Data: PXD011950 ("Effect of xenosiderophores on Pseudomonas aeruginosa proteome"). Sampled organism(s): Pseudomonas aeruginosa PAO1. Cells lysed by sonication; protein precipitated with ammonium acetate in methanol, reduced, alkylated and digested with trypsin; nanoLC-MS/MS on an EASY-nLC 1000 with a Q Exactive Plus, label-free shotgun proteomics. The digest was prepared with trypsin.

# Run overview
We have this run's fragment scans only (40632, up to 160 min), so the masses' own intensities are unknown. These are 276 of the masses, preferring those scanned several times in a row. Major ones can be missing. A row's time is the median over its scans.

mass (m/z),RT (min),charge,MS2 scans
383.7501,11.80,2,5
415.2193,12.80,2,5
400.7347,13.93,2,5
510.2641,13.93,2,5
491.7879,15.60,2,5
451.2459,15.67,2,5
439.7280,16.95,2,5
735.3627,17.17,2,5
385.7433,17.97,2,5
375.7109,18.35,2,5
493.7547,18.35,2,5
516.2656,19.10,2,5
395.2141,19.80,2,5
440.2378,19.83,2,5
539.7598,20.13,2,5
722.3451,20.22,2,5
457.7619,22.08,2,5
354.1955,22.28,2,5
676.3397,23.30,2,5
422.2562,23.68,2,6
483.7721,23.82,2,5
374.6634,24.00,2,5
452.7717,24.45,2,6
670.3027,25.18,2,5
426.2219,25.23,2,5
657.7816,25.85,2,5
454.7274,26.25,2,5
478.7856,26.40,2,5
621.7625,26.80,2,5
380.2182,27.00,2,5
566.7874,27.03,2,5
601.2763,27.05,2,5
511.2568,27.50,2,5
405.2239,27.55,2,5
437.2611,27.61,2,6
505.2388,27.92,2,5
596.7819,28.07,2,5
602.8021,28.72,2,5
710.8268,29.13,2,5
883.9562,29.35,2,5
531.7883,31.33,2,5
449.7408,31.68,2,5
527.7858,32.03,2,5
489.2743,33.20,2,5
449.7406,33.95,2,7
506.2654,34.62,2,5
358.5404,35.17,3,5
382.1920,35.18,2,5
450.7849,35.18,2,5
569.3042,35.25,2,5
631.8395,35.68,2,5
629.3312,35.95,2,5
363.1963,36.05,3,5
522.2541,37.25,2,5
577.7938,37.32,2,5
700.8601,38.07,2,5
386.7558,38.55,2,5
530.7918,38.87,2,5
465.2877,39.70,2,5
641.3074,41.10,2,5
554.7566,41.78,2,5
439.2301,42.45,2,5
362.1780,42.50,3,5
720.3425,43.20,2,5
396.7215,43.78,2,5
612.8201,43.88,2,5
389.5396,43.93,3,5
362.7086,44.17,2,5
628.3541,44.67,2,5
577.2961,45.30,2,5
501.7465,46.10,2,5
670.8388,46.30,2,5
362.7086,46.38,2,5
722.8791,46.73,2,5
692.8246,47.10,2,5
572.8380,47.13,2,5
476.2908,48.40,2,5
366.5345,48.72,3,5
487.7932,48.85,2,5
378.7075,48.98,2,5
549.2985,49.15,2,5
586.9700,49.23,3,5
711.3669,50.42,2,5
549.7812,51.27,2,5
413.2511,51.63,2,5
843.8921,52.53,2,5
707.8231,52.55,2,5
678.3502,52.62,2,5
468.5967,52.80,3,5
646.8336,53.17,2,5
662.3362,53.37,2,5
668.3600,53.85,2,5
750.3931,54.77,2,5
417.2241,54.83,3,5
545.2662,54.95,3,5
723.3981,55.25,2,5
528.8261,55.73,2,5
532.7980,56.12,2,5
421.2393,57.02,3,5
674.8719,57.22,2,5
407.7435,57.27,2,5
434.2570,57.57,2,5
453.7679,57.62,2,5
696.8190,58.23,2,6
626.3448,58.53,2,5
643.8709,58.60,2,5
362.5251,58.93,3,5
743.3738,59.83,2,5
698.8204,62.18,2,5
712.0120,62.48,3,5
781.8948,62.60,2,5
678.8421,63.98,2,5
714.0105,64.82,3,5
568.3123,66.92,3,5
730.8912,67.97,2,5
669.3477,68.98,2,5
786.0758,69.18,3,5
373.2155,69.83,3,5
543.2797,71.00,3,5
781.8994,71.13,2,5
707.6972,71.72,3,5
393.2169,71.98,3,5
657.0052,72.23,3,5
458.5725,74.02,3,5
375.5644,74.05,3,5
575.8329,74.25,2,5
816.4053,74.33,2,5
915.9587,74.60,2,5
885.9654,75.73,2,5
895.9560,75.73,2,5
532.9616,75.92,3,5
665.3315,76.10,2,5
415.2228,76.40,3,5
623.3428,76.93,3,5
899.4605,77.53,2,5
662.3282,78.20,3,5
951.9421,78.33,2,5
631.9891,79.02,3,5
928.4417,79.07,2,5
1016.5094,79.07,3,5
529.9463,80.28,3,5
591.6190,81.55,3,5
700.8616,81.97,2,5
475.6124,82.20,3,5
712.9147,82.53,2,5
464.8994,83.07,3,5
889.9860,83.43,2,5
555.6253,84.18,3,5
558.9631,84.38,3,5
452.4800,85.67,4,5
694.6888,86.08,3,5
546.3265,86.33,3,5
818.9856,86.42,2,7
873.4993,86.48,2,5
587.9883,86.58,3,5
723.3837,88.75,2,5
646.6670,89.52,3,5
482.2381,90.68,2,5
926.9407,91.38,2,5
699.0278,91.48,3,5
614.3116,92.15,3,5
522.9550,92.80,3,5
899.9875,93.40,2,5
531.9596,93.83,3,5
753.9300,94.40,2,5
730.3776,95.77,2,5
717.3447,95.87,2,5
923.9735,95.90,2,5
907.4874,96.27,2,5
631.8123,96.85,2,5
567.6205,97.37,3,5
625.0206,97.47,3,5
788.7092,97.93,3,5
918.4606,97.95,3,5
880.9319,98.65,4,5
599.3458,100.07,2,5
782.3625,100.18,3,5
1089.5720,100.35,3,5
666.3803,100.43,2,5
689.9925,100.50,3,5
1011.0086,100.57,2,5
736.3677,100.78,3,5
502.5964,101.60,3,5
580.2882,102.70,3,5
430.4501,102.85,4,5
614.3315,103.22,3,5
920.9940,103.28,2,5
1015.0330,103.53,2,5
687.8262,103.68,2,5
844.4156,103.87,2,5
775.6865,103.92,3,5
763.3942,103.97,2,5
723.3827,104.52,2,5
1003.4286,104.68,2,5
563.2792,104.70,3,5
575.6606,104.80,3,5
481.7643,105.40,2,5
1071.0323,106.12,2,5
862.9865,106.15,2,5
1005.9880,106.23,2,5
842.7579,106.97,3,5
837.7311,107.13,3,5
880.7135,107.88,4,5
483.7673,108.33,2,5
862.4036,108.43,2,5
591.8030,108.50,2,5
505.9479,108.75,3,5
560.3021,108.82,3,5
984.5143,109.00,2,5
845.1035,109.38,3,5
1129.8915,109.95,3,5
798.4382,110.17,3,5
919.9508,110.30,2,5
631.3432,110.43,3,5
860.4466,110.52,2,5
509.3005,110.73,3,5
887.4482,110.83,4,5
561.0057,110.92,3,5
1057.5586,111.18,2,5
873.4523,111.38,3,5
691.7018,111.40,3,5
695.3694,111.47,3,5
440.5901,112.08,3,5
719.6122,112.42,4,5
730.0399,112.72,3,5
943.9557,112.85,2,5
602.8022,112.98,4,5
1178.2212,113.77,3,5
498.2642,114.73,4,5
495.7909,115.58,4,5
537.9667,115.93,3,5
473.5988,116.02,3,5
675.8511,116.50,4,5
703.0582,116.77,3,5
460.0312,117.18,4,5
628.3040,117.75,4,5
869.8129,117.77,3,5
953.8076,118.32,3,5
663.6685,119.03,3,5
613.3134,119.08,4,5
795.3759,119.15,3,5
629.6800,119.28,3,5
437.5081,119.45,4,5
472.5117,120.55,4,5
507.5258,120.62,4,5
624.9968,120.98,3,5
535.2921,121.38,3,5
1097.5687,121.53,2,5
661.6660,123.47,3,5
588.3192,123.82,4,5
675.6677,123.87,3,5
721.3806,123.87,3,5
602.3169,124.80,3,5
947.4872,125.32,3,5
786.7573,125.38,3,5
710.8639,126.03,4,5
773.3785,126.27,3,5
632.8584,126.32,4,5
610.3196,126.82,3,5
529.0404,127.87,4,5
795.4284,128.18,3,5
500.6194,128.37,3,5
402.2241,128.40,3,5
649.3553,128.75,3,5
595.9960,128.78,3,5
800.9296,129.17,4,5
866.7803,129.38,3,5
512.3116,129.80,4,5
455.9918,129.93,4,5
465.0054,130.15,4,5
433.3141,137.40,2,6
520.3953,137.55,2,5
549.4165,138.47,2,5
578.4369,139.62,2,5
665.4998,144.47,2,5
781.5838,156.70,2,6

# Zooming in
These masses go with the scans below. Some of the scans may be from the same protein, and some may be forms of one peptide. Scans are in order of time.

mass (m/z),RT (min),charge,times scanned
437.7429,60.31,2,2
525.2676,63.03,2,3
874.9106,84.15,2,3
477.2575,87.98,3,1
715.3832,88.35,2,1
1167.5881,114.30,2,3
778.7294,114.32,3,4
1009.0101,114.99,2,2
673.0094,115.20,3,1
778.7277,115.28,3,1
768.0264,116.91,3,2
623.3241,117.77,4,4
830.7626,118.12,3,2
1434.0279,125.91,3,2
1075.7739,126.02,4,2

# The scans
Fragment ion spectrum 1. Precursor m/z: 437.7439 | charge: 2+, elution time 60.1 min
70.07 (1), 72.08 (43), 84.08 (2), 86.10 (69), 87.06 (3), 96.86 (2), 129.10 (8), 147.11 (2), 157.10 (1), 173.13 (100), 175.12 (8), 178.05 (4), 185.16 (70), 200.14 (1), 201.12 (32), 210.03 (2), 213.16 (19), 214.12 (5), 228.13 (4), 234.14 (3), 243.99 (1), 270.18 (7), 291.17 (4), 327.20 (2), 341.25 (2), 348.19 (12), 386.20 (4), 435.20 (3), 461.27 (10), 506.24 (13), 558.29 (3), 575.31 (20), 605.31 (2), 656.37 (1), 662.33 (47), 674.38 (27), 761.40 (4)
Likeliest peptide: LVGVAMER
Estimated confidence: secure
Alternatives: none
Fragment annotation: y1 = 175.12; y3 = 435.20; y4 = 506.24; y5 = 605.31; y6 = 662.33; y7 = 761.40; b2 = 213.16; b3 = 270.18; a2 = 185.16; internal VG-CO = 129.10; internal VG = 157.10; internal GVA = 228.13; internal VGVA = 327.20; immonium V = 72.08; immonium L/I = 86.10

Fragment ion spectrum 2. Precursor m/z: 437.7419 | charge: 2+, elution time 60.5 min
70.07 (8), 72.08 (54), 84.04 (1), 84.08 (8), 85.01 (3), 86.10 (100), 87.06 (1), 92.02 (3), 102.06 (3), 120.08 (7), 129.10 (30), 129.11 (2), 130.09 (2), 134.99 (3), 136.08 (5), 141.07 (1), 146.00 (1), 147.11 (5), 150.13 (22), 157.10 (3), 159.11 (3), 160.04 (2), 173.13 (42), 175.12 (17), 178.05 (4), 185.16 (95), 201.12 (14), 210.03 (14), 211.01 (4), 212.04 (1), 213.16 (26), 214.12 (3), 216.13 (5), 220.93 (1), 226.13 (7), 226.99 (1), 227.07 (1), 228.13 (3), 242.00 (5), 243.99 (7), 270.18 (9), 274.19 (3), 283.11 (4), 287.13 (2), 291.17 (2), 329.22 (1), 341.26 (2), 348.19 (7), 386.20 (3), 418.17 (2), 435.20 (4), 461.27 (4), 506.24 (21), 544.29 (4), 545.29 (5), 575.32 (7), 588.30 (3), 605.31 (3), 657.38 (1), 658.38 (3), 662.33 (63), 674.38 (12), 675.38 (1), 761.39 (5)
The same precursor as scan 1 and at about the same time. Recurring here: that scan's b2, b3, y1, y3, y4, y5, y6 and y7.
Likeliest peptide: LVGVAMER
Estimated confidence: probable
Alternatives: none
Fragment annotation: y1 = 175.12; y3 = 435.20; y4 = 506.24; y5 = 605.31; y6 = 662.33; y7 = 761.39; b2 = 213.16; b3 = 270.18; y2-NH3 = 287.13; y3-NH3 = 418.17; a2 = 185.16; internal VG-CO = 129.10; internal VG = 157.10; internal GVA = 228.13; immonium V = 72.08; immonium E-H2O = 84.04; immonium L/I = 86.10; immonium E = 102.06; immonium R = 129.11

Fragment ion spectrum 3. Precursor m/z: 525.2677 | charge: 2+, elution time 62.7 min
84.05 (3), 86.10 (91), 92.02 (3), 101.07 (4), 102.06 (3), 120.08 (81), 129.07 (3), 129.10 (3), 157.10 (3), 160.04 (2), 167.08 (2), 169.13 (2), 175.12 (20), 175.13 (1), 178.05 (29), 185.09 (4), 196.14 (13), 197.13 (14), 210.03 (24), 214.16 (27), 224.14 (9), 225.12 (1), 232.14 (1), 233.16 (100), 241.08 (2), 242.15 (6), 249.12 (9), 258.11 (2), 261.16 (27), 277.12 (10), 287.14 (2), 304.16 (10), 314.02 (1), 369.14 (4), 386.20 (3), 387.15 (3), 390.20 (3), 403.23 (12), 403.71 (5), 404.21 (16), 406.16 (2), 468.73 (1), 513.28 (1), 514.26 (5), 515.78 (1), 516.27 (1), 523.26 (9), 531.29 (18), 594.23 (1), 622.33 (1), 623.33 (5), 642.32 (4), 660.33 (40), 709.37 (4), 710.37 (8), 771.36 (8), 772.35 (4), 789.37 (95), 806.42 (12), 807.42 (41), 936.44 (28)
Likeliest peptide: LFEEQVER
Estimated confidence: secure
Alternatives: none
Fragment annotation: y1 = 175.12; y2 = 304.16; y3 = 403.23; y4 = 531.29; y5 = 660.33; y6 = 789.37; y7 = 936.44; y7^2+ = 468.73; b2 = 261.16; b3 = 390.20; y2-NH3 = 287.14; y3-NH3 = 386.20; y4-H2O = 513.28; y4-NH3 = 514.26; y5-H2O = 642.32; y6-H2O = 771.36; y6-NH3 = 772.35; a2 = 233.16; internal FE-CO = 249.12; internal EQ = 258.11; internal FE = 277.12; internal EEQ-H2O = 369.14; internal EEQ = 387.15; internal FEE = 406.16; immonium E-H2O = 84.05; immonium L/I = 86.10; immonium Q = 101.07; immonium E = 102.06; immonium F = 120.08
Further peaks fit a co-eluting peptide: QLPSVGYQR (2+), giving b2 = 242.15; y4 = 523.26; y5 = 622.33; y6 = 709.37; y7 = 806.42

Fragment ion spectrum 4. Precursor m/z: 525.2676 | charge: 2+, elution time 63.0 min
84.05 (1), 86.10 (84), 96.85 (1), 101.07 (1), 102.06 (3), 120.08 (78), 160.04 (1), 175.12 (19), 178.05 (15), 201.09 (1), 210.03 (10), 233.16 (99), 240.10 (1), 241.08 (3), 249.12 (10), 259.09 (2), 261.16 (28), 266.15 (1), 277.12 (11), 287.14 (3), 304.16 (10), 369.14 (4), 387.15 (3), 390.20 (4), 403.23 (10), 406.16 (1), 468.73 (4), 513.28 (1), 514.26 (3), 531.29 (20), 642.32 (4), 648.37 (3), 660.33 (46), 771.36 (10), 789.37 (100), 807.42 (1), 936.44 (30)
Same precursor as scan 3 and at about the same time. Recurring here: scan 3's y1, y2, y3, y4, y5, y6, y7 and y7^2+.
Likeliest peptide: LFEEQVER
Estimated confidence: secure
Alternatives: none
Fragment annotation: y1 = 175.12; y2 = 304.16; y3 = 403.23; y4 = 531.29; y4^2+ = 266.15; y5 = 660.33; y6 = 789.37; y7 = 936.44; y7^2+ = 468.73; b2 = 261.16; b3 = 390.20; y2-NH3 = 287.14; y4-H2O = 513.28; y4-NH3 = 514.26; y5-H2O = 642.32; y6-H2O = 771.36; a2 = 233.16; internal EE-H2O = 241.08; internal FE-CO = 249.12; internal EE = 259.09; internal FE = 277.12; internal EEQ-H2O = 369.14; internal EEQ = 387.15; internal FEE = 406.16; immonium E-H2O = 84.05; immonium L/I = 86.10; immonium Q = 101.07; immonium E = 102.06; immonium F = 120.08

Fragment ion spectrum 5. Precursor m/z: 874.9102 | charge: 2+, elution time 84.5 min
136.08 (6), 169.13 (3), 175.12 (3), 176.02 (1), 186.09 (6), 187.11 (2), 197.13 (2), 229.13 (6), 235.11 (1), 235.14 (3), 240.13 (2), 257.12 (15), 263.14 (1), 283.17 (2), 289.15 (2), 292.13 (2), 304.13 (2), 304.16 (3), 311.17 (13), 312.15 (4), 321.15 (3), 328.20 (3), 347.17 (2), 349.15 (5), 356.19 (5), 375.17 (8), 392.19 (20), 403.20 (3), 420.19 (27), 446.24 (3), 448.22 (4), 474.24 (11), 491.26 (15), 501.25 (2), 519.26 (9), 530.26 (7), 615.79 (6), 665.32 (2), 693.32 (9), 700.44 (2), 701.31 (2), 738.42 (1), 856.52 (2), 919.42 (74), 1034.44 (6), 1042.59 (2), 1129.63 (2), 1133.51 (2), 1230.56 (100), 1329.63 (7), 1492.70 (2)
Likeliest peptide: AGGAYVPVDPEYPEER
Estimated confidence: secure
Alternatives: none
Fragment annotation: y1 = 175.12; y2 = 304.16; y4 = 530.26; y5 = 693.32; y7 = 919.42; y8 = 1034.44; y9 = 1133.51; y10 = 1230.56; y10^2+ = 615.79; y11 = 1329.63; y11^2+ = 665.32; y12 = 1492.70; b3 = 186.09; b4 = 257.12; b5 = 420.19; b6 = 519.26; b6-H2O = 501.25; a4 = 229.13; a5 = 392.19; a6 = 491.26; internal VP-CO = 169.13; internal VP = 197.13; internal AY = 235.11; internal YV-CO = 235.14; internal YV = 263.14; internal GAY = 292.13; internal PVD = 312.15; internal GGAY = 349.15; immonium Y = 136.08

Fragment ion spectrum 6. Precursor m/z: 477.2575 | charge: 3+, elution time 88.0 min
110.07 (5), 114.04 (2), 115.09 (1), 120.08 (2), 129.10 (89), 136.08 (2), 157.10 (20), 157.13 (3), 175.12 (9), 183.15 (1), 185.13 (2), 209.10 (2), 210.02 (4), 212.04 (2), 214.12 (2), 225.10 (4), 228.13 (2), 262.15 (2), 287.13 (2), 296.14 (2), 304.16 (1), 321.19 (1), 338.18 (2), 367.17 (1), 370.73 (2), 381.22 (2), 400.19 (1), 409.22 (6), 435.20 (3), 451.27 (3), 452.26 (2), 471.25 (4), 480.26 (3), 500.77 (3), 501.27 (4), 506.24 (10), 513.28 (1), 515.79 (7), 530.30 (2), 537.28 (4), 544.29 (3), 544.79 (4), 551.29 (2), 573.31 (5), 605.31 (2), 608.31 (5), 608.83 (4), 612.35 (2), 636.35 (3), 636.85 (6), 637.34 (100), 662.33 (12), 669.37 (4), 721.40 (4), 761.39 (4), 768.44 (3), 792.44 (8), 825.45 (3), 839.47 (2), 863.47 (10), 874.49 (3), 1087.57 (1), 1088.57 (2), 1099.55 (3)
Against scan 1, the neutral mass is about 555.28 Da heavier. The peaks in common include scan 1's y1, y3, y4, y5, y6 and y7. Moved by the same mass: scan 1's b2 to 768.44 (b8 here), b3 to 825.45 (b9 here).
Likeliest peptide: GVGADRLVGVAMER
Estimated confidence: secure
Alternatives: none
Fragment annotation: y1 = 175.12; y2 = 304.16; y3 = 435.20; y4 = 506.24; y5 = 605.31; y6 = 662.33; y7 = 761.39; y8 = 874.49; y9^2+ = 515.79; y10^2+ = 573.31; y11^2+ = 608.83; y12^2+ = 637.34; b2 = 157.10; b3 = 214.12; b7 = 669.37; b8 = 768.44; b9 = 825.45; y2-NH3 = 287.13; a2 = 129.10; prec-H2O^3+ = 471.25; internal GADR = 400.19
Further peaks fit a co-eluting peptide: GVAISHAALAQFSR (3+), giving b3 = 228.13; y2 = 262.15; y3 = 409.22; y4 = 537.28; y5 = 608.31; b7 = 636.35; y6 = 721.40; y7 = 792.44; y8 = 863.47; y10 = 1087.57

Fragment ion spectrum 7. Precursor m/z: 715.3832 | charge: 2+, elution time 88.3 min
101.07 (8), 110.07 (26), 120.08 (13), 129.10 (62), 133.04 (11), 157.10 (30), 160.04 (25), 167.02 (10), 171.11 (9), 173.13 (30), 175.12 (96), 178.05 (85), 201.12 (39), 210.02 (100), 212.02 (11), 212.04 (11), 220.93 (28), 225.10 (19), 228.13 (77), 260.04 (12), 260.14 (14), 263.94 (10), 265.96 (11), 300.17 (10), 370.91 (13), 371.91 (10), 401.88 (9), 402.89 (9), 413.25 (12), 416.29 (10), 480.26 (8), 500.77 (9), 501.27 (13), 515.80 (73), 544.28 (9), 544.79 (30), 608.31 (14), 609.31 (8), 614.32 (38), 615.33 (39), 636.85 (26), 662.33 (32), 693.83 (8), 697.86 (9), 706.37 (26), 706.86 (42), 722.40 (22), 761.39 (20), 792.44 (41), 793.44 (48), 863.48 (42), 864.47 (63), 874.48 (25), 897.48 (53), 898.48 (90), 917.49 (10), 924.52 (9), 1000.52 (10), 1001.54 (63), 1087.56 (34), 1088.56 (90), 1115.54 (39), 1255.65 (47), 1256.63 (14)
Same neutral mass as scan 6, at another charge and at about the same time. Recurring here: that scan's b2, y1, y6, y7, y8 and y9^2+.
Likeliest peptide: GVGADRLVGVAMER
Estimated confidence: secure
Alternatives: none
Fragment annotation: y1 = 175.12; y6 = 662.33; y7 = 761.39; y8 = 874.48; y9^2+ = 515.80; b2 = 157.10; b10 = 924.52; b13 = 1255.65; y12-NH3 = 1256.63; a2 = 129.10; prec-H2O^2+ = 706.37; prec-NH3^2+ = 706.86
Further peaks fit a co-eluting peptide: GVAISHAALAQFSR (2+), giving b3 = 228.13; y5 = 608.31; y7 = 792.44; y10 = 1087.56

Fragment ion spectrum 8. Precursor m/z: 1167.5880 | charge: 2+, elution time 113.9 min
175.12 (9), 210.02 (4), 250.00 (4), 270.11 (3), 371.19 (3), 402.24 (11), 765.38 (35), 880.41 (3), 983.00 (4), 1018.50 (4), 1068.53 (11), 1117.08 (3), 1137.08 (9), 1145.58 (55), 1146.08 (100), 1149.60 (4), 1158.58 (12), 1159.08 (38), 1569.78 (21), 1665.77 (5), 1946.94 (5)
Likeliest peptide: TPTAPALAFGEERLDYAELNR
Estimated confidence: probable
Alternatives: none
Fragment annotation: y1 = 175.12; y3 = 402.24; y6 = 765.38; y7 = 880.41; y9 = 1149.60; y19^2+ = 1068.53; b4 = 371.19; b15 = 1569.78; y14-NH3 = 1665.77; y17-NH3 = 1946.94; prec-H2O^2+ = 1158.58; prec-NH3^2+ = 1159.08

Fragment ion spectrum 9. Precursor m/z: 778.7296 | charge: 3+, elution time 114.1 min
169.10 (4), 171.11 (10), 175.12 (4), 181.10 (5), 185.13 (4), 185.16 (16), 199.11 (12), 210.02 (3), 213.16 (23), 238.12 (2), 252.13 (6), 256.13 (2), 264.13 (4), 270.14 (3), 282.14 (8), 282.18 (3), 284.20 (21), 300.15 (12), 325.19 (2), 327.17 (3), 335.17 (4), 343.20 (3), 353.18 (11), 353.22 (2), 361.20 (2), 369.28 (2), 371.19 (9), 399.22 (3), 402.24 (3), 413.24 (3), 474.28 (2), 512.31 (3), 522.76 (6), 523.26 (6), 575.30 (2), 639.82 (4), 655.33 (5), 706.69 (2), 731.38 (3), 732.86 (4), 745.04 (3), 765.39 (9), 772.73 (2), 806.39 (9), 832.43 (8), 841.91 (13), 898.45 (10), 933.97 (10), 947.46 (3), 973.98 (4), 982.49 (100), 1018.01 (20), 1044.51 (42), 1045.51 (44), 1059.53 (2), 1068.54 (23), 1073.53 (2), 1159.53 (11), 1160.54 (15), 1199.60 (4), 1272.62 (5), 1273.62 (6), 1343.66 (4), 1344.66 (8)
The same neutral mass as scan 8, at another charge and at about the same time. The peaks in common include that scan's b4, y1, y3, y6 and y19^2+.
Likeliest peptide: TPTAPALAFGEERLDYAELNR
Estimated confidence: secure
Alternatives: none
Fragment annotation: y1 = 175.12; y3 = 402.24; y6 = 765.39; y9^2+ = 575.30; y10^2+ = 639.82; y12^2+ = 732.86; y13^2+ = 806.39; y14^2+ = 841.91; y15^2+ = 898.45; y16^2+ = 933.97; y17^2+ = 982.49; y18^2+ = 1018.01; y19^2+ = 1068.54; y20^3+ = 745.04; b2 = 199.11; b3 = 300.15; b4 = 371.19; y17-NH3^2+ = 973.98; y19-H2O^2+ = 1059.53; b2-H2O = 181.10; b3-H2O = 282.14; b4-H2O = 353.18; a2 = 171.11; a4 = 343.20; prec-H2O^3+ = 772.73; internal AP = 169.10; internal AL = 185.13; internal PTA-H2O = 252.13; internal PTA = 270.14; internal PAL = 282.18; internal APAL = 353.22

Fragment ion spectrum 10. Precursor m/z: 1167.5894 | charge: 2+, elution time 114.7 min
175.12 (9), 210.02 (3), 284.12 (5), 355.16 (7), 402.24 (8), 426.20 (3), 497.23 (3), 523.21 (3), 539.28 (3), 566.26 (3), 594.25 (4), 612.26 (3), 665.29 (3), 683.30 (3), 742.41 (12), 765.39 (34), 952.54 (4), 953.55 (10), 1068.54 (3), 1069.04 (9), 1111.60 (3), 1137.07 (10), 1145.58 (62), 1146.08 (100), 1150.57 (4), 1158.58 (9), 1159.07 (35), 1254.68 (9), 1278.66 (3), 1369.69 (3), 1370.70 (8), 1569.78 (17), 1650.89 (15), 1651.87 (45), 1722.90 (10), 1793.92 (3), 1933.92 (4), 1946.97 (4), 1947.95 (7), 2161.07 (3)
Same neutral mass as scan 9, in a different charge state. Recurring here: that scan's y1, y3, y6 and y19^2+.
Likeliest peptide: TPTAPALAFGEERLDYAELNR
Estimated confidence: probable
Alternatives: none
Fragment annotation: y1 = 175.12; y3 = 402.24; y6 = 765.39; y19^2+ = 1068.54; b6 = 539.28; b15 = 1569.78; y17-NH3 = 1946.97; prec-H2O^2+ = 1158.58; prec-NH3^2+ = 1159.07

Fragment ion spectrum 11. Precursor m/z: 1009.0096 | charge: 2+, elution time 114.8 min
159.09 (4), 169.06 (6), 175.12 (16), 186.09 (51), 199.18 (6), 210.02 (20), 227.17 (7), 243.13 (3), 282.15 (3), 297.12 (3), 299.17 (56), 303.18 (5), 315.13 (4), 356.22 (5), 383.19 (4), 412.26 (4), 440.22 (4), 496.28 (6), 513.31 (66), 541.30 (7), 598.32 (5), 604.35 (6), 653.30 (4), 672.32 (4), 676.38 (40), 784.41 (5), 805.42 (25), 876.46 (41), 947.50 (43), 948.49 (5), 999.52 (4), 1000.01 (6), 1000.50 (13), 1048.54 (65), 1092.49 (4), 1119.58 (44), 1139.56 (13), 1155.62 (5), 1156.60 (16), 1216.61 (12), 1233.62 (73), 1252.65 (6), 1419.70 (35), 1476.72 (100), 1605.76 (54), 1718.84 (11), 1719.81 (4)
Likeliest peptide: GQLLEGWNATAAEYPLQR
Estimated confidence: secure
Alternatives: none
Fragment annotation: y1 = 175.12; y2 = 303.18; y4 = 513.31; y5 = 676.38; y6 = 805.42; y7 = 876.46; y8 = 947.50; y9 = 1048.54; y10 = 1119.58; y11 = 1233.62; y12 = 1419.70; y13 = 1476.72; y14 = 1605.76; y15 = 1718.84; b2 = 186.09; b3 = 299.17; b4 = 412.26; b5 = 541.30; b6 = 598.32; b7 = 784.41; y11-NH3 = 1216.61; b2-NH3 = 169.06; b3-NH3 = 282.15; prec-H2O^2+ = 1000.01; prec-NH3^2+ = 1000.50; internal LL-CO = 199.18; internal LL = 227.17; internal LLE = 356.22; immonium W = 159.09

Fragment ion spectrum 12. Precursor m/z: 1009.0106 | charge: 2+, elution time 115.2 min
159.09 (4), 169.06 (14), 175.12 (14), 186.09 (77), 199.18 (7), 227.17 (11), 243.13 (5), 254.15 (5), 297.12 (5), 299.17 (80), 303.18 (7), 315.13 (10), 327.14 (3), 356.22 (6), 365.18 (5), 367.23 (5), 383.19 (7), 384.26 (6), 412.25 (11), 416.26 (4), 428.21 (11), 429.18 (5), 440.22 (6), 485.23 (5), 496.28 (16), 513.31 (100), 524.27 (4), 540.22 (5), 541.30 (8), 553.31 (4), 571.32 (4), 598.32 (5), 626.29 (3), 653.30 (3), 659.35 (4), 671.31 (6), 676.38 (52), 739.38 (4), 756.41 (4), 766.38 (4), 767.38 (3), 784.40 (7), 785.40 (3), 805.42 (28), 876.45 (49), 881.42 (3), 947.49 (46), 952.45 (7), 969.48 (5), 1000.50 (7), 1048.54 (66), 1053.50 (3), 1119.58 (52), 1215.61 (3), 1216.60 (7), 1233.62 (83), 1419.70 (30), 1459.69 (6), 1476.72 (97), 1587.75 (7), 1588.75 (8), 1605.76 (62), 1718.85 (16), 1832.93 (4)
Same precursor as scan 11 and at about the same time. The peaks in common include scan 11's y8, y9, y10, y11, y12, y13, y14 and y15.
Likeliest peptide: GQLLEGWNATAAEYPLQR
Estimated confidence: secure
Alternatives: none
Fragment annotation: y1 = 175.12; y2 = 303.18; y3 = 416.26; y4 = 513.31; y5 = 676.38; y6 = 805.42; y7 = 876.45; y8 = 947.49; y9 = 1048.54; y10 = 1119.58; y11 = 1233.62; y12 = 1419.70; y13 = 1476.72; y14 = 1605.76; y15 = 1718.85; b2 = 186.09; b3 = 299.17; b4 = 412.25; b5 = 541.30; b6 = 598.32; b7 = 784.40; b9 = 969.48; y4-NH3 = 496.28; y5-NH3 = 659.35; y11-H2O = 1215.61; y11-NH3 = 1216.60; y13-NH3 = 1459.69; y14-H2O = 1587.75; y14-NH3 = 1588.75; b2-NH3 = 169.06; b5-NH3 = 524.27; b7-H2O = 766.38; b7-NH3 = 767.38; b8-NH3 = 881.42; b9-NH3 = 952.45; b10-NH3 = 1053.50; a4 = 384.26; a7 = 756.41; prec-NH3^2+ = 1000.50; internal LL-CO = 199.18; internal LL = 227.17; internal LE = 243.13; internal LLE = 356.22; immonium W = 159.09

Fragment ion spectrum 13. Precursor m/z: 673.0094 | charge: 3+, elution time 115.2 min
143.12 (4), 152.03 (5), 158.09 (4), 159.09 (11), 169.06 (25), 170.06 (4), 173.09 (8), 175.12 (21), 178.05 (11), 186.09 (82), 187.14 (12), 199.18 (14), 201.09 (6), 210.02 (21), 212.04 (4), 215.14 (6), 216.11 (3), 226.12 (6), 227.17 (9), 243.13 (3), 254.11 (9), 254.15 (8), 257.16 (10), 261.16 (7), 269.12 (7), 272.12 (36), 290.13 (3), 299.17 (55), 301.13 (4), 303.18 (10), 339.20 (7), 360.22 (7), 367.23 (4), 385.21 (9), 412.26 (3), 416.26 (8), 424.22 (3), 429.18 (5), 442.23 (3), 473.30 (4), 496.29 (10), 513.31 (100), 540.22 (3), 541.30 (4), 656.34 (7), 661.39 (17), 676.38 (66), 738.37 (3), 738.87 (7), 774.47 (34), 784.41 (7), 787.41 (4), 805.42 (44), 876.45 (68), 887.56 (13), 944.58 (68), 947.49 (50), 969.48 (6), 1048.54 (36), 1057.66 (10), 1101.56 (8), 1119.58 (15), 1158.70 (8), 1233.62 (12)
Same neutral mass as scan 12, at another charge and at about the same time. Recurring here: that scan's y4, y5, y6, y7, y8, y9, y10 and y11.
Likeliest peptide: GQLLEGWNATAAEYPLQR
Estimated confidence: secure
Alternatives: none
Fragment annotation: y1 = 175.12; y2 = 303.18; y3 = 416.26; y4 = 513.31; y4^2+ = 257.16; y5 = 676.38; y6 = 805.42; y7 = 876.45; y8 = 947.49; y9 = 1048.54; y10 = 1119.58; y11 = 1233.62; y13^2+ = 738.87; b2 = 186.09; b3 = 299.17; b4 = 412.26; b5 = 541.30; b9 = 969.48; y4-NH3 = 496.29; y6-H2O = 787.41; y10-H2O = 1101.56; b2-NH3 = 169.06; a2 = 158.09; internal AT = 173.09; internal LL-CO = 199.18; internal AE = 201.09; internal LE-CO = 215.14; internal LL = 227.17; internal LE = 243.13; internal AAE-H2O = 254.11; internal AAE = 272.12; internal WN = 301.13; internal PLQ = 339.20; internal GWNA = 429.18; immonium W = 159.09

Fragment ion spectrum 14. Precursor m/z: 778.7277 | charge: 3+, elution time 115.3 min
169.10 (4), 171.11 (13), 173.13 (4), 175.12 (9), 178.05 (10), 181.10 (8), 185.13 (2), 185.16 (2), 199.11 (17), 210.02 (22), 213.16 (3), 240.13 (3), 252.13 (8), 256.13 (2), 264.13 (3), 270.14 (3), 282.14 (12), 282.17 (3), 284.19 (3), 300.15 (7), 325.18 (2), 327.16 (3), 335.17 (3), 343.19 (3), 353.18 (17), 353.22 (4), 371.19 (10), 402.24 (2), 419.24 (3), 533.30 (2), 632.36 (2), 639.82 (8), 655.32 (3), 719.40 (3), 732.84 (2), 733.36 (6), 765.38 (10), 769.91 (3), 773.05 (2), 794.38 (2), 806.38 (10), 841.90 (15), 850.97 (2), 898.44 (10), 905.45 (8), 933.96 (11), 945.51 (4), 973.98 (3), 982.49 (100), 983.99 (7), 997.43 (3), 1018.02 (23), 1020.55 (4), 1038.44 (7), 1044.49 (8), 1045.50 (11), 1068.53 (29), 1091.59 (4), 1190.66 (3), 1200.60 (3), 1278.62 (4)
Same neutral mass as scan 8, at another charge. Shared peaks include scan 8's b4, y1, y3, y6 and y19^2+.
Likeliest peptide: TPTAPALAFGEERLDYAELNR
Estimated confidence: secure
Alternatives: none
Fragment annotation: y1 = 175.12; y3 = 402.24; y6 = 765.38; y10 = 1278.62; y10^2+ = 639.82; y12^2+ = 732.84; y13^2+ = 806.38; y14^2+ = 841.90; y15^2+ = 898.44; y16^2+ = 933.96; y17^2+ = 982.49; y18^2+ = 1018.02; y19^2+ = 1068.53; b2 = 199.11; b3 = 300.15; b4 = 371.19; y17-NH3^2+ = 973.98; b2-H2O = 181.10; b3-H2O = 282.14; b4-H2O = 353.18; a2 = 171.11; a4 = 343.19; prec-NH3^3+ = 773.05; internal AP = 169.10; internal AL = 185.13; internal APA = 240.13; internal PTA-H2O = 252.13; internal PTA = 270.14; internal APAL = 353.22

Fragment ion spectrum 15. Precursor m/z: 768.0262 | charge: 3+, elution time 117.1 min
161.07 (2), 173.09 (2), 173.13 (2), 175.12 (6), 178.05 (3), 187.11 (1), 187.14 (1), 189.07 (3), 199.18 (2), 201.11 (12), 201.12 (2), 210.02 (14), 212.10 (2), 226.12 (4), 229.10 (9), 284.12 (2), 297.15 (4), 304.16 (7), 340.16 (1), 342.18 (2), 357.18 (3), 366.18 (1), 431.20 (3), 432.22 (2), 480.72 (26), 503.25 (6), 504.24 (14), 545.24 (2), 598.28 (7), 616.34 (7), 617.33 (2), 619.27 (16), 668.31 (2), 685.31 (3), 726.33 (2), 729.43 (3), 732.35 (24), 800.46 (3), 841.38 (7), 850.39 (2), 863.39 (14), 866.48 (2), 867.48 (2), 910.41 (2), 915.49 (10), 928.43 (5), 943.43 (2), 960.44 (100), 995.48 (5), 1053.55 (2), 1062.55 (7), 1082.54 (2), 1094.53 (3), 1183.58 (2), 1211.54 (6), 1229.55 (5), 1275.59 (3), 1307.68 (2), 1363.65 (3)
Likeliest peptide: GMLENPQASVDSLPMLDAEER
Estimated confidence: secure
Alternatives: none
Fragment annotation: y1 = 175.12; y2 = 304.16; y4 = 504.24; y5 = 619.27; y6 = 732.35; y7 = 863.39; y8 = 960.44; y8^2+ = 480.72; y11 = 1275.59; b2 = 189.07; b4 = 431.20; b5 = 545.24; b8 = 841.38; b9 = 928.43; b12 = 1229.55; b9-H2O = 910.41; b12-H2O = 1211.54; a2 = 161.07; internal SL-CO = 173.13; internal SV = 187.11; internal PM-CO = 201.11; internal SL = 201.12; internal NP = 212.10; internal PQ = 226.12; internal PM = 229.10; internal PQA = 297.15; internal LPM = 342.18; internal LEN = 357.18; internal PQASVD = 598.28

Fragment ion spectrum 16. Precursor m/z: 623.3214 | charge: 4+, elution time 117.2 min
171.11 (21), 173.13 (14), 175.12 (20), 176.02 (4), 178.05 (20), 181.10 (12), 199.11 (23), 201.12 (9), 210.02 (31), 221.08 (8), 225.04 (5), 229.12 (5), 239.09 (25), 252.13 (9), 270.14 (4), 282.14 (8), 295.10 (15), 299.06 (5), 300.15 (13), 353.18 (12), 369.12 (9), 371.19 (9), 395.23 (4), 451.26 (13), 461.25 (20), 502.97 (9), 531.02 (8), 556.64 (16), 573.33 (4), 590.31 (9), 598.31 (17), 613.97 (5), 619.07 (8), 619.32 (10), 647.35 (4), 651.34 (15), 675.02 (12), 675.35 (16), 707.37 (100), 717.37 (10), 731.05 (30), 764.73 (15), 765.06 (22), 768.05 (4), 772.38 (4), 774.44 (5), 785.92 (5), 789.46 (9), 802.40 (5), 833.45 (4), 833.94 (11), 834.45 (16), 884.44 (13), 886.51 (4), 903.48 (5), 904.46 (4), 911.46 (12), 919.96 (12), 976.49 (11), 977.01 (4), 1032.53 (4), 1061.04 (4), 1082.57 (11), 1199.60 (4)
Relative to scan 9, this peptide measures about 156.09 Da heavier. The peaks in common include scan 9's b2, b3, b4 and y1. Moved by the same mass, divided by the ion's charge: scan 9's y13^2+ to 884.44 (y14^2+ here), y14^2+ to 919.96 (y15^2+ here), y15^2+ to 976.49 (y16^2+ here).
Likeliest peptide: TPTAPALAFGEERLDYAELNRR
Estimated confidence: probable
Alternatives: none
Fragment annotation: y1 = 175.12; y7^2+ = 461.25; y14^2+ = 884.44; y15^2+ = 919.96; y16^2+ = 976.49; y16^3+ = 651.34; y17^3+ = 675.02; y18^3+ = 707.37; y19^3+ = 731.05; y20^3+ = 764.73; b2 = 199.11; b3 = 300.15; b4 = 371.19; y7-H2O = 903.48; y7-NH3 = 904.46; y13-NH3^2+ = 802.40; b2-H2O = 181.10; b3-H2O = 282.14; b4-H2O = 353.18; a2 = 171.11; prec-NH3^4+ = 619.07; internal LD-CO = 201.12; internal LD = 229.12; internal PTA-H2O = 252.13; internal PTA = 270.14; prec-NH3^4+ isotope = 619.32; y20^3+ isotope = 765.06

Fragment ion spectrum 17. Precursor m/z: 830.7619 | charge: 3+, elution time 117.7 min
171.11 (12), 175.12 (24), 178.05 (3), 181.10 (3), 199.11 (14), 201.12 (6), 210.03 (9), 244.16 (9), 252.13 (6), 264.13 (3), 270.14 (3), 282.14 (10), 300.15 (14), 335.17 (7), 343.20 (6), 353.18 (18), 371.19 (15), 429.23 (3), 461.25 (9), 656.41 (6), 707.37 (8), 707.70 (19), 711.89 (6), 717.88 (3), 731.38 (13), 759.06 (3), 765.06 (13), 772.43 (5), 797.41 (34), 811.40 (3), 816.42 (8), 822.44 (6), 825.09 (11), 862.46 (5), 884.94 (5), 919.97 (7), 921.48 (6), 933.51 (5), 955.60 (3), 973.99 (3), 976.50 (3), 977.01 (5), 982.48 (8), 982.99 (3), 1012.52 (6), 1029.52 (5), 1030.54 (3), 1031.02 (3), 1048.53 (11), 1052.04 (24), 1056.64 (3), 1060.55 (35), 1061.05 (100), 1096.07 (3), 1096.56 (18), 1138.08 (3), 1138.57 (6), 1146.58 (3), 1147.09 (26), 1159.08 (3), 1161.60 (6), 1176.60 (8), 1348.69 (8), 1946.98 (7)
Same neutral mass as scan 16, at another charge and at about the same time. Recurring here: scan 16's b2, b3, b4, y1, y7^2+, y15^2+ and y16^2+.
Likeliest peptide: TPTAPALAFGEERLDYAELNRR
Estimated confidence: probable
Alternatives: none
Fragment annotation: y1 = 175.12; y7 = 921.48; y7^2+ = 461.25; y11^2+ = 717.88; y15^2+ = 919.97; y16^2+ = 976.50; y18^2+ = 1060.55; y19^2+ = 1096.07; y20^2+ = 1146.58; b2 = 199.11; b3 = 300.15; b4 = 371.19; y18-NH3^2+ = 1052.04; y20-NH3^2+ = 1138.08; b2-H2O = 181.10; b3-H2O = 282.14; b4-H2O = 353.18; a2 = 171.11; a4 = 343.20; prec-NH3^3+ = 825.09; internal PTA-H2O = 252.13; internal PTA = 270.14; y20-NH3^2+ isotope = 1138.57

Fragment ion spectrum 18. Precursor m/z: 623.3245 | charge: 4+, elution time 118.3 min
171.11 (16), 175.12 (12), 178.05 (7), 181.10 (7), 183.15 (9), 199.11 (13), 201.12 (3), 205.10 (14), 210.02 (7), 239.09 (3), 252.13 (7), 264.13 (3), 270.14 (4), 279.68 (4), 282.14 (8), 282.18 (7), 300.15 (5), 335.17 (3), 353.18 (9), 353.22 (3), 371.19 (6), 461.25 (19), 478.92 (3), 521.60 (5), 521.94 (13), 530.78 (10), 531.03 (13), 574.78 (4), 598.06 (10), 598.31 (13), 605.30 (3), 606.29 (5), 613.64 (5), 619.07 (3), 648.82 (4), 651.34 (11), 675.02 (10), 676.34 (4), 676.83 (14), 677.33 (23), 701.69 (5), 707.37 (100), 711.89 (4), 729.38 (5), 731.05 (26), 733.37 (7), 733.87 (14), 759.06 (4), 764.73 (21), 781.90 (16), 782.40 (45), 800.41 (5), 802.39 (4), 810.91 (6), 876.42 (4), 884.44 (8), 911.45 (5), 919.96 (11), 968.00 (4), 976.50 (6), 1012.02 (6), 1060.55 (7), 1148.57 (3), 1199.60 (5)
The same neutral mass as scan 17, in a different charge state. Shared peaks include that scan's b2, b3, b4, y1, y7^2+, y15^2+, y16^2+ and y18^2+.
Likeliest peptide: TPTAPALAFGEERLDYAELNRR
Estimated confidence: secure
Alternatives: none
Fragment annotation: y1 = 175.12; y4^2+ = 279.68; y7^2+ = 461.25; y11^3+ = 478.92; y12^2+ = 782.40; y12^3+ = 521.94; y13^2+ = 810.91; y14^2+ = 884.44; y15^2+ = 919.96; y15^3+ = 613.64; y16^2+ = 976.50; y16^3+ = 651.34; y17^2+ = 1012.02; y17^3+ = 675.02; y18^2+ = 1060.55; y18^3+ = 707.37; y19^3+ = 731.05; y20^3+ = 764.73; y21^4+ = 598.06; b2 = 199.11; b3 = 300.15; b4 = 371.19; y13-NH3^2+ = 802.39; y15-NH3^2+ = 911.45; y16-NH3^2+ = 968.00; b2-H2O = 181.10; b3-H2O = 282.14; b4-H2O = 353.18; a2 = 171.11; prec-NH3^4+ = 619.07; internal FG = 205.10; internal PTA-H2O = 252.13; internal PTA = 270.14; internal APAL = 353.22; y21^4+ isotope = 598.31

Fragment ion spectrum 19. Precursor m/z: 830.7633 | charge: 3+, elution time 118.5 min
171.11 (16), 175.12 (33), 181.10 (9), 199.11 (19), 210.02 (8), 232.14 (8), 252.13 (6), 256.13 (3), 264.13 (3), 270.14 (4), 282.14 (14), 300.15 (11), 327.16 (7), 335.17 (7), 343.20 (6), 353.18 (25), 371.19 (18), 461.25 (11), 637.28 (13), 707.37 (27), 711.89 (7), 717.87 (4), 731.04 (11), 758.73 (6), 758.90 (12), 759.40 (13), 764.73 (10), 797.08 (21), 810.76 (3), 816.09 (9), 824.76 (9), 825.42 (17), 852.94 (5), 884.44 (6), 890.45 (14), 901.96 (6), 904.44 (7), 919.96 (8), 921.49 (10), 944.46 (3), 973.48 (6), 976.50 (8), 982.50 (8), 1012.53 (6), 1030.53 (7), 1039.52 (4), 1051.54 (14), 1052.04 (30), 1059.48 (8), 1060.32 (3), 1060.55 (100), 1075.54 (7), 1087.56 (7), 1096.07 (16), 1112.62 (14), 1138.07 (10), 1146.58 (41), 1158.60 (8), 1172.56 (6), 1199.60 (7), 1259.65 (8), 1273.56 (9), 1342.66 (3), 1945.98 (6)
Same neutral mass as scan 18, in a different charge state and at about the same time. Shared peaks include scan 18's y1, y7^2+, y14^2+, y15^2+, y16^2+, y18^2+, y19^3+ and y20^3+.
Likeliest peptide: TPTAPALAFGEERLDYAELNRR
Estimated confidence: probable
Alternatives: none
Fragment annotation: y1 = 175.12; y7 = 921.49; y7^2+ = 461.25; y11^2+ = 717.87; y14^2+ = 884.44; y15^2+ = 919.96; y16^2+ = 976.50; y18^2+ = 1060.55; y19^2+ = 1096.07; y19^3+ = 731.04; y20^2+ = 1146.58; y20^3+ = 764.73; y21^3+ = 797.08; b2 = 199.11; b3 = 300.15; b4 = 371.19; b21^2+ = 1158.60; y18-H2O^2+ = 1051.54; y18-NH3^2+ = 1052.04; y19-NH3^2+ = 1087.56; y20-NH3^2+ = 1138.07; b2-H2O = 181.10; b3-H2O = 282.14; b4-H2O = 353.18; a2 = 171.11; a4 = 343.20; prec-H2O^3+ = 824.76; internal PTA-H2O = 252.13; internal PTA = 270.14

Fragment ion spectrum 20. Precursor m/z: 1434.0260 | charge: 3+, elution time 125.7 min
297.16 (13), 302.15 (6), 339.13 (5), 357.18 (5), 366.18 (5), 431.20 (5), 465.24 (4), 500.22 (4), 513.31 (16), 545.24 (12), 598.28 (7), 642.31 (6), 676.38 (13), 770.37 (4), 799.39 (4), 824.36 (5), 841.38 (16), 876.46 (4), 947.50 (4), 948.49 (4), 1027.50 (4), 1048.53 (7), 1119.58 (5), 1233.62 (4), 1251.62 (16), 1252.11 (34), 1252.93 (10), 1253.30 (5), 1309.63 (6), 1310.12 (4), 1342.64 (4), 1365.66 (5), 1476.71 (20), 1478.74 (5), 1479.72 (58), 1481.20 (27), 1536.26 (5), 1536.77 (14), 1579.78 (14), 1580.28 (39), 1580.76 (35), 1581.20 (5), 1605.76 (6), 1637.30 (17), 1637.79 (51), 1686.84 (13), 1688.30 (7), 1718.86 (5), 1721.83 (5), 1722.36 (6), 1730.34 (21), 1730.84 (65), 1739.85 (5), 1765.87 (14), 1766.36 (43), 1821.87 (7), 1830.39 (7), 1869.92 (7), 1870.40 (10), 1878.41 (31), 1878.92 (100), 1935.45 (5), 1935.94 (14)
Compared with scan 15, this peptide measures about 1998.00 Da heavier. Shared peaks include that scan's b4, b5 and b8. Moved by the same mass, divided by the ion's charge: scan 15's y8^2+ to 1479.72 (y26^2+ here).
Likeliest peptide: GMLENPQASVDSLPMLDAEERGQLLEGWNATAAEYPLQR
Estimated confidence: secure
Alternatives: none
Fragment annotation: y4 = 513.31; y5 = 676.38; y7 = 876.46; y8 = 947.50; y9 = 1048.53; y10 = 1119.58; y11 = 1233.62; y13 = 1476.71; y14 = 1605.76; y15 = 1718.86; y22^2+ = 1251.62; y24^2+ = 1365.66; y26^2+ = 1479.72; y27^2+ = 1536.26; y28^2+ = 1579.78; y29^2+ = 1637.30; y30^2+ = 1686.84; y31^2+ = 1730.34; y32^2+ = 1765.87; y34^2+ = 1878.41; y35^2+ = 1935.45; b3 = 302.15; b4 = 431.20; b5 = 545.24; b8 = 841.38; b10 = 1027.50; b13 = 1342.64; y8-H2O^2+ = 465.24; y31-NH3^2+ = 1721.83; y34-NH3^2+ = 1869.92; b8-NH3 = 824.36; internal PQA = 297.16; internal LEN = 357.18; internal PQASVD = 598.28; y27^2+ isotope = 1536.77; y28^2+ isotope = 1580.28; y29^2+ isotope = 1637.79; y31^2+ isotope = 1730.84; y32^2+ isotope = 1766.36; y34^2+ isotope = 1878.92; y35^2+ isotope = 1935.94

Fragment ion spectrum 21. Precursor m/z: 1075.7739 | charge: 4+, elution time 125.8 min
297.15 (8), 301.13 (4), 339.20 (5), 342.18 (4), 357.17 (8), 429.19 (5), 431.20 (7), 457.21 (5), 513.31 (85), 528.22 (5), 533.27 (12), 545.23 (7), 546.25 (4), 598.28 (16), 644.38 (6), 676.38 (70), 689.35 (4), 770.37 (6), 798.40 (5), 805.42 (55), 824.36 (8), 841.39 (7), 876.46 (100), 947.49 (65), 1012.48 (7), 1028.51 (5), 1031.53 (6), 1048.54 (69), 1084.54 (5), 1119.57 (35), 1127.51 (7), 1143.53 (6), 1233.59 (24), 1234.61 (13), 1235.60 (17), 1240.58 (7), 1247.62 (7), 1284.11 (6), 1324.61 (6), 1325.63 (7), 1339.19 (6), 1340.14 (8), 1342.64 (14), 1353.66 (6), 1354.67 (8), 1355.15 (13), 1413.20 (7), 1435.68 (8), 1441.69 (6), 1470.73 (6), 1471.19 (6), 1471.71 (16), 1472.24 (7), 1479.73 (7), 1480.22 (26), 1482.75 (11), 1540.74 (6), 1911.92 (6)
The same neutral mass as scan 20, in a different charge state and at about the same time. Shared peaks include scan 20's b13, y4, y5, y7, y8, y9, y10 and y26^2+.
Likeliest peptide: GMLENPQASVDSLPMLDAEERGQLLEGWNATAAEYPLQR
Estimated confidence: probable
Alternatives: none
Fragment annotation: y4 = 513.31; y5 = 676.38; y6 = 805.42; y7 = 876.46; y8 = 947.49; y9 = 1048.54; y10 = 1119.57; y26^2+ = 1479.73; b4 = 431.20; b5 = 545.23; b8 = 841.39; b13 = 1342.64; b5-NH3 = 528.22; b8-NH3 = 824.36; b13-H2O = 1324.61; internal PQA = 297.15; internal WN = 301.13; internal LPM = 342.18; internal LEN = 357.17; internal GWNA = 429.19; internal PMLD = 457.21; internal PQASVD = 598.28; b13-H2O isotope = 1325.63

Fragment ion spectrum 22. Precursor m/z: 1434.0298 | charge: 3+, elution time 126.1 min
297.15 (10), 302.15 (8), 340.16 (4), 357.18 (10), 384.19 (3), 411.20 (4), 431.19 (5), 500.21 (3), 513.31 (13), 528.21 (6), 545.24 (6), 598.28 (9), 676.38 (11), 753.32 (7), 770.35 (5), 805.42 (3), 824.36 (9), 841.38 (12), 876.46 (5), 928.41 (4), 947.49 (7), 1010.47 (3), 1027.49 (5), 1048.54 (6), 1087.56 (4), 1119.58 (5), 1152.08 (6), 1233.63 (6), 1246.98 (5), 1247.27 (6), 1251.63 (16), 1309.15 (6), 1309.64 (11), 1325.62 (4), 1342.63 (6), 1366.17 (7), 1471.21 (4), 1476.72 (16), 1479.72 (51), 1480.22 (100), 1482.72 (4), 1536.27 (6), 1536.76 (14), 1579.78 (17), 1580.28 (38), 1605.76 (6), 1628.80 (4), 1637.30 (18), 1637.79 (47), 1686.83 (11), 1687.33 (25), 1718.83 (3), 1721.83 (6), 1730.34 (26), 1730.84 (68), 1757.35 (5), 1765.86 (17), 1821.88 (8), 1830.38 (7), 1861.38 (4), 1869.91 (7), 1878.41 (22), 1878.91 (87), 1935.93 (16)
The same neutral mass as scan 21, at another charge and at about the same time. Shared peaks include that scan's y4, y5, y6, y7, y8, y9, y10 and y26^2+.
Likeliest peptide: GMLENPQASVDSLPMLDAEERGQLLEGWNATAAEYPLQR
Estimated confidence: secure
Alternatives: none
Fragment annotation: y4 = 513.31; y5 = 676.38; y6 = 805.42; y7 = 876.46; y8 = 947.49; y9 = 1048.54; y10 = 1119.58; y11 = 1233.63; y13 = 1476.72; y14 = 1605.76; y15 = 1718.83; y22^2+ = 1251.63; y23^2+ = 1309.15; y26^2+ = 1479.72; y27^2+ = 1536.27; y28^2+ = 1579.78; y29^2+ = 1637.30; y30^2+ = 1686.83; y31^2+ = 1730.34; y32^2+ = 1765.86; y34^2+ = 1878.41; b3 = 302.15; b4 = 431.19; b5 = 545.24; b7 = 770.35; b8 = 841.38; b9 = 928.41; b10 = 1027.49; b13 = 1342.63; y26-NH3^2+ = 1471.21; y29-NH3^2+ = 1628.80; y31-NH3^2+ = 1721.83; y32-NH3^2+ = 1757.35; y34-NH3^2+ = 1869.91; b5-NH3 = 528.21; b7-NH3 = 753.32; b8-NH3 = 824.36; internal PQA = 297.15; internal NPQ = 340.16; internal LEN = 357.18; internal PQAS = 384.19; internal NPQA = 411.20; internal PQASVD = 598.28; y23^2+ isotope = 1309.64; y26^2+ isotope = 1480.22; y28^2+ isotope = 1580.28; y29^2+ isotope = 1637.79; y30^2+ isotope = 1687.33; y31^2+ isotope = 1730.84; y34^2+ isotope = 1878.91

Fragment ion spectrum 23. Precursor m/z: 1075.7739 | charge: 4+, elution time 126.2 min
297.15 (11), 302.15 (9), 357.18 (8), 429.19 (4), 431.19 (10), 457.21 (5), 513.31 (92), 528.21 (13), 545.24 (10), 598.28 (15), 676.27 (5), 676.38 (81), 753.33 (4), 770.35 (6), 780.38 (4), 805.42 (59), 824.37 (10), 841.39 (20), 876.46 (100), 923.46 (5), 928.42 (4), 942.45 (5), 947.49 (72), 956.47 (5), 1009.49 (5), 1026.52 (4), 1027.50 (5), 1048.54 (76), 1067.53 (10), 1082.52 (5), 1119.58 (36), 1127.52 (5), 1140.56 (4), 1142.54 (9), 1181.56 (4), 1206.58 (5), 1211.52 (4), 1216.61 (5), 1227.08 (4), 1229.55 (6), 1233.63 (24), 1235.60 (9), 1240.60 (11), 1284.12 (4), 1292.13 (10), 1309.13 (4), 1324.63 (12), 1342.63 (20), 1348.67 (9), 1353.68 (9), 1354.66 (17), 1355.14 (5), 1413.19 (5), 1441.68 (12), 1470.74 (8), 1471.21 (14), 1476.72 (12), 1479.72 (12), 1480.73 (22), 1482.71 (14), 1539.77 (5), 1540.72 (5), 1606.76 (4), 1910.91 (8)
The same precursor as scan 21 and at about the same time. Shared peaks include that scan's y4, y5, y6, y7, y8, y9, y10 and y26^2+.
Likeliest peptide: GMLENPQASVDSLPMLDAEERGQLLEGWNATAAEYPLQR
Estimated confidence: secure
Alternatives: none
Fragment annotation: y4 = 513.31; y5 = 676.38; y6 = 805.42; y7 = 876.46; y8 = 947.49; y9 = 1048.54; y10 = 1119.58; y11 = 1233.63; y13 = 1476.72; y23^2+ = 1309.13; y26^2+ = 1479.72; b3 = 302.15; b4 = 431.19; b5 = 545.24; b7 = 770.35; b8 = 841.39; b9 = 928.42; b10 = 1027.50; b12 = 1229.55; b13 = 1342.63; y26-NH3^2+ = 1471.21; b5-NH3 = 528.21; b7-NH3 = 753.33; b8-NH3 = 824.37; b10-H2O = 1009.49; b12-H2O = 1211.52; b13-H2O = 1324.63; internal PQA = 297.15; internal LEN = 357.18; internal GWNA = 429.19; internal PMLD = 457.21; internal PQASVD = 598.28

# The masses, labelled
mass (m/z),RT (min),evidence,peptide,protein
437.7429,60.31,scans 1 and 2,LVGVAMER,Probable non-ribosomal peptide synthetase (Q9I179)
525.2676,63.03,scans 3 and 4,LFEEQVER,Probable non-ribosomal peptide synthetase (Q9I179)
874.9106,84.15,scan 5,AGGAYVPVDPEYPEER,Probable non-ribosomal peptide synthetase (Q9I179)
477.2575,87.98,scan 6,GVGADRLVGVAMER,Probable non-ribosomal peptide synthetase (Q9I179)
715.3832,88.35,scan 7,GVGADRLVGVAMER,Probable non-ribosomal peptide synthetase (Q9I179)
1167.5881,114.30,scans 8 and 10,TPTAPALAFGEERLDYAELNR,Probable non-ribosomal peptide synthetase (Q9I179)
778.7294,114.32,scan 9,TPTAPALAFGEERLDYAELNR,Probable non-ribosomal peptide synthetase (Q9I179)
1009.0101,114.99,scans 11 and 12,GQLLEGWNATAAEYPLQR,Probable non-ribosomal peptide synthetase (Q9I179)
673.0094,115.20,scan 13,GQLLEGWNATAAEYPLQR,Probable non-ribosomal peptide synthetase (Q9I179)
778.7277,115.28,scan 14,TPTAPALAFGEERLDYAELNR,Probable non-ribosomal peptide synthetase (Q9I179)
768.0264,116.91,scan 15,GMLENPQASVDSLPMLDAEER,Probable non-ribosomal peptide synthetase (Q9I179)
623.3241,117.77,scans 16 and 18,TPTAPALAFGEERLDYAELNRR,Probable non-ribosomal peptide synthetase (Q9I179)
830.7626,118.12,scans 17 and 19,TPTAPALAFGEERLDYAELNRR,Probable non-ribosomal peptide synthetase (Q9I179)
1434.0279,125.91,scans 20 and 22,GMLENPQASVDSLPMLDAEERGQLLEGWNATAAEYPLQR,Probable non-ribosomal peptide synthetase (Q9I179)
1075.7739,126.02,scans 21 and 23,GMLENPQASVDSLPMLDAEERGQLLEGWNATAAEYPLQR,Probable non-ribosomal peptide synthetase (Q9I179)

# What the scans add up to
- Scans 1, 2, 3, 4, 5, 6, 7, 8, 9, 10, 11, 12, 13, 14, 15, 16, 17, 18, 19, 20, 21, 22 and 23: 9 peptides of Probable non-ribosomal peptide synthetase (PA2402, Q9I179). These scans cover residues 473-511, 516-545, 557-570 and 584-599 of its 5149 residues.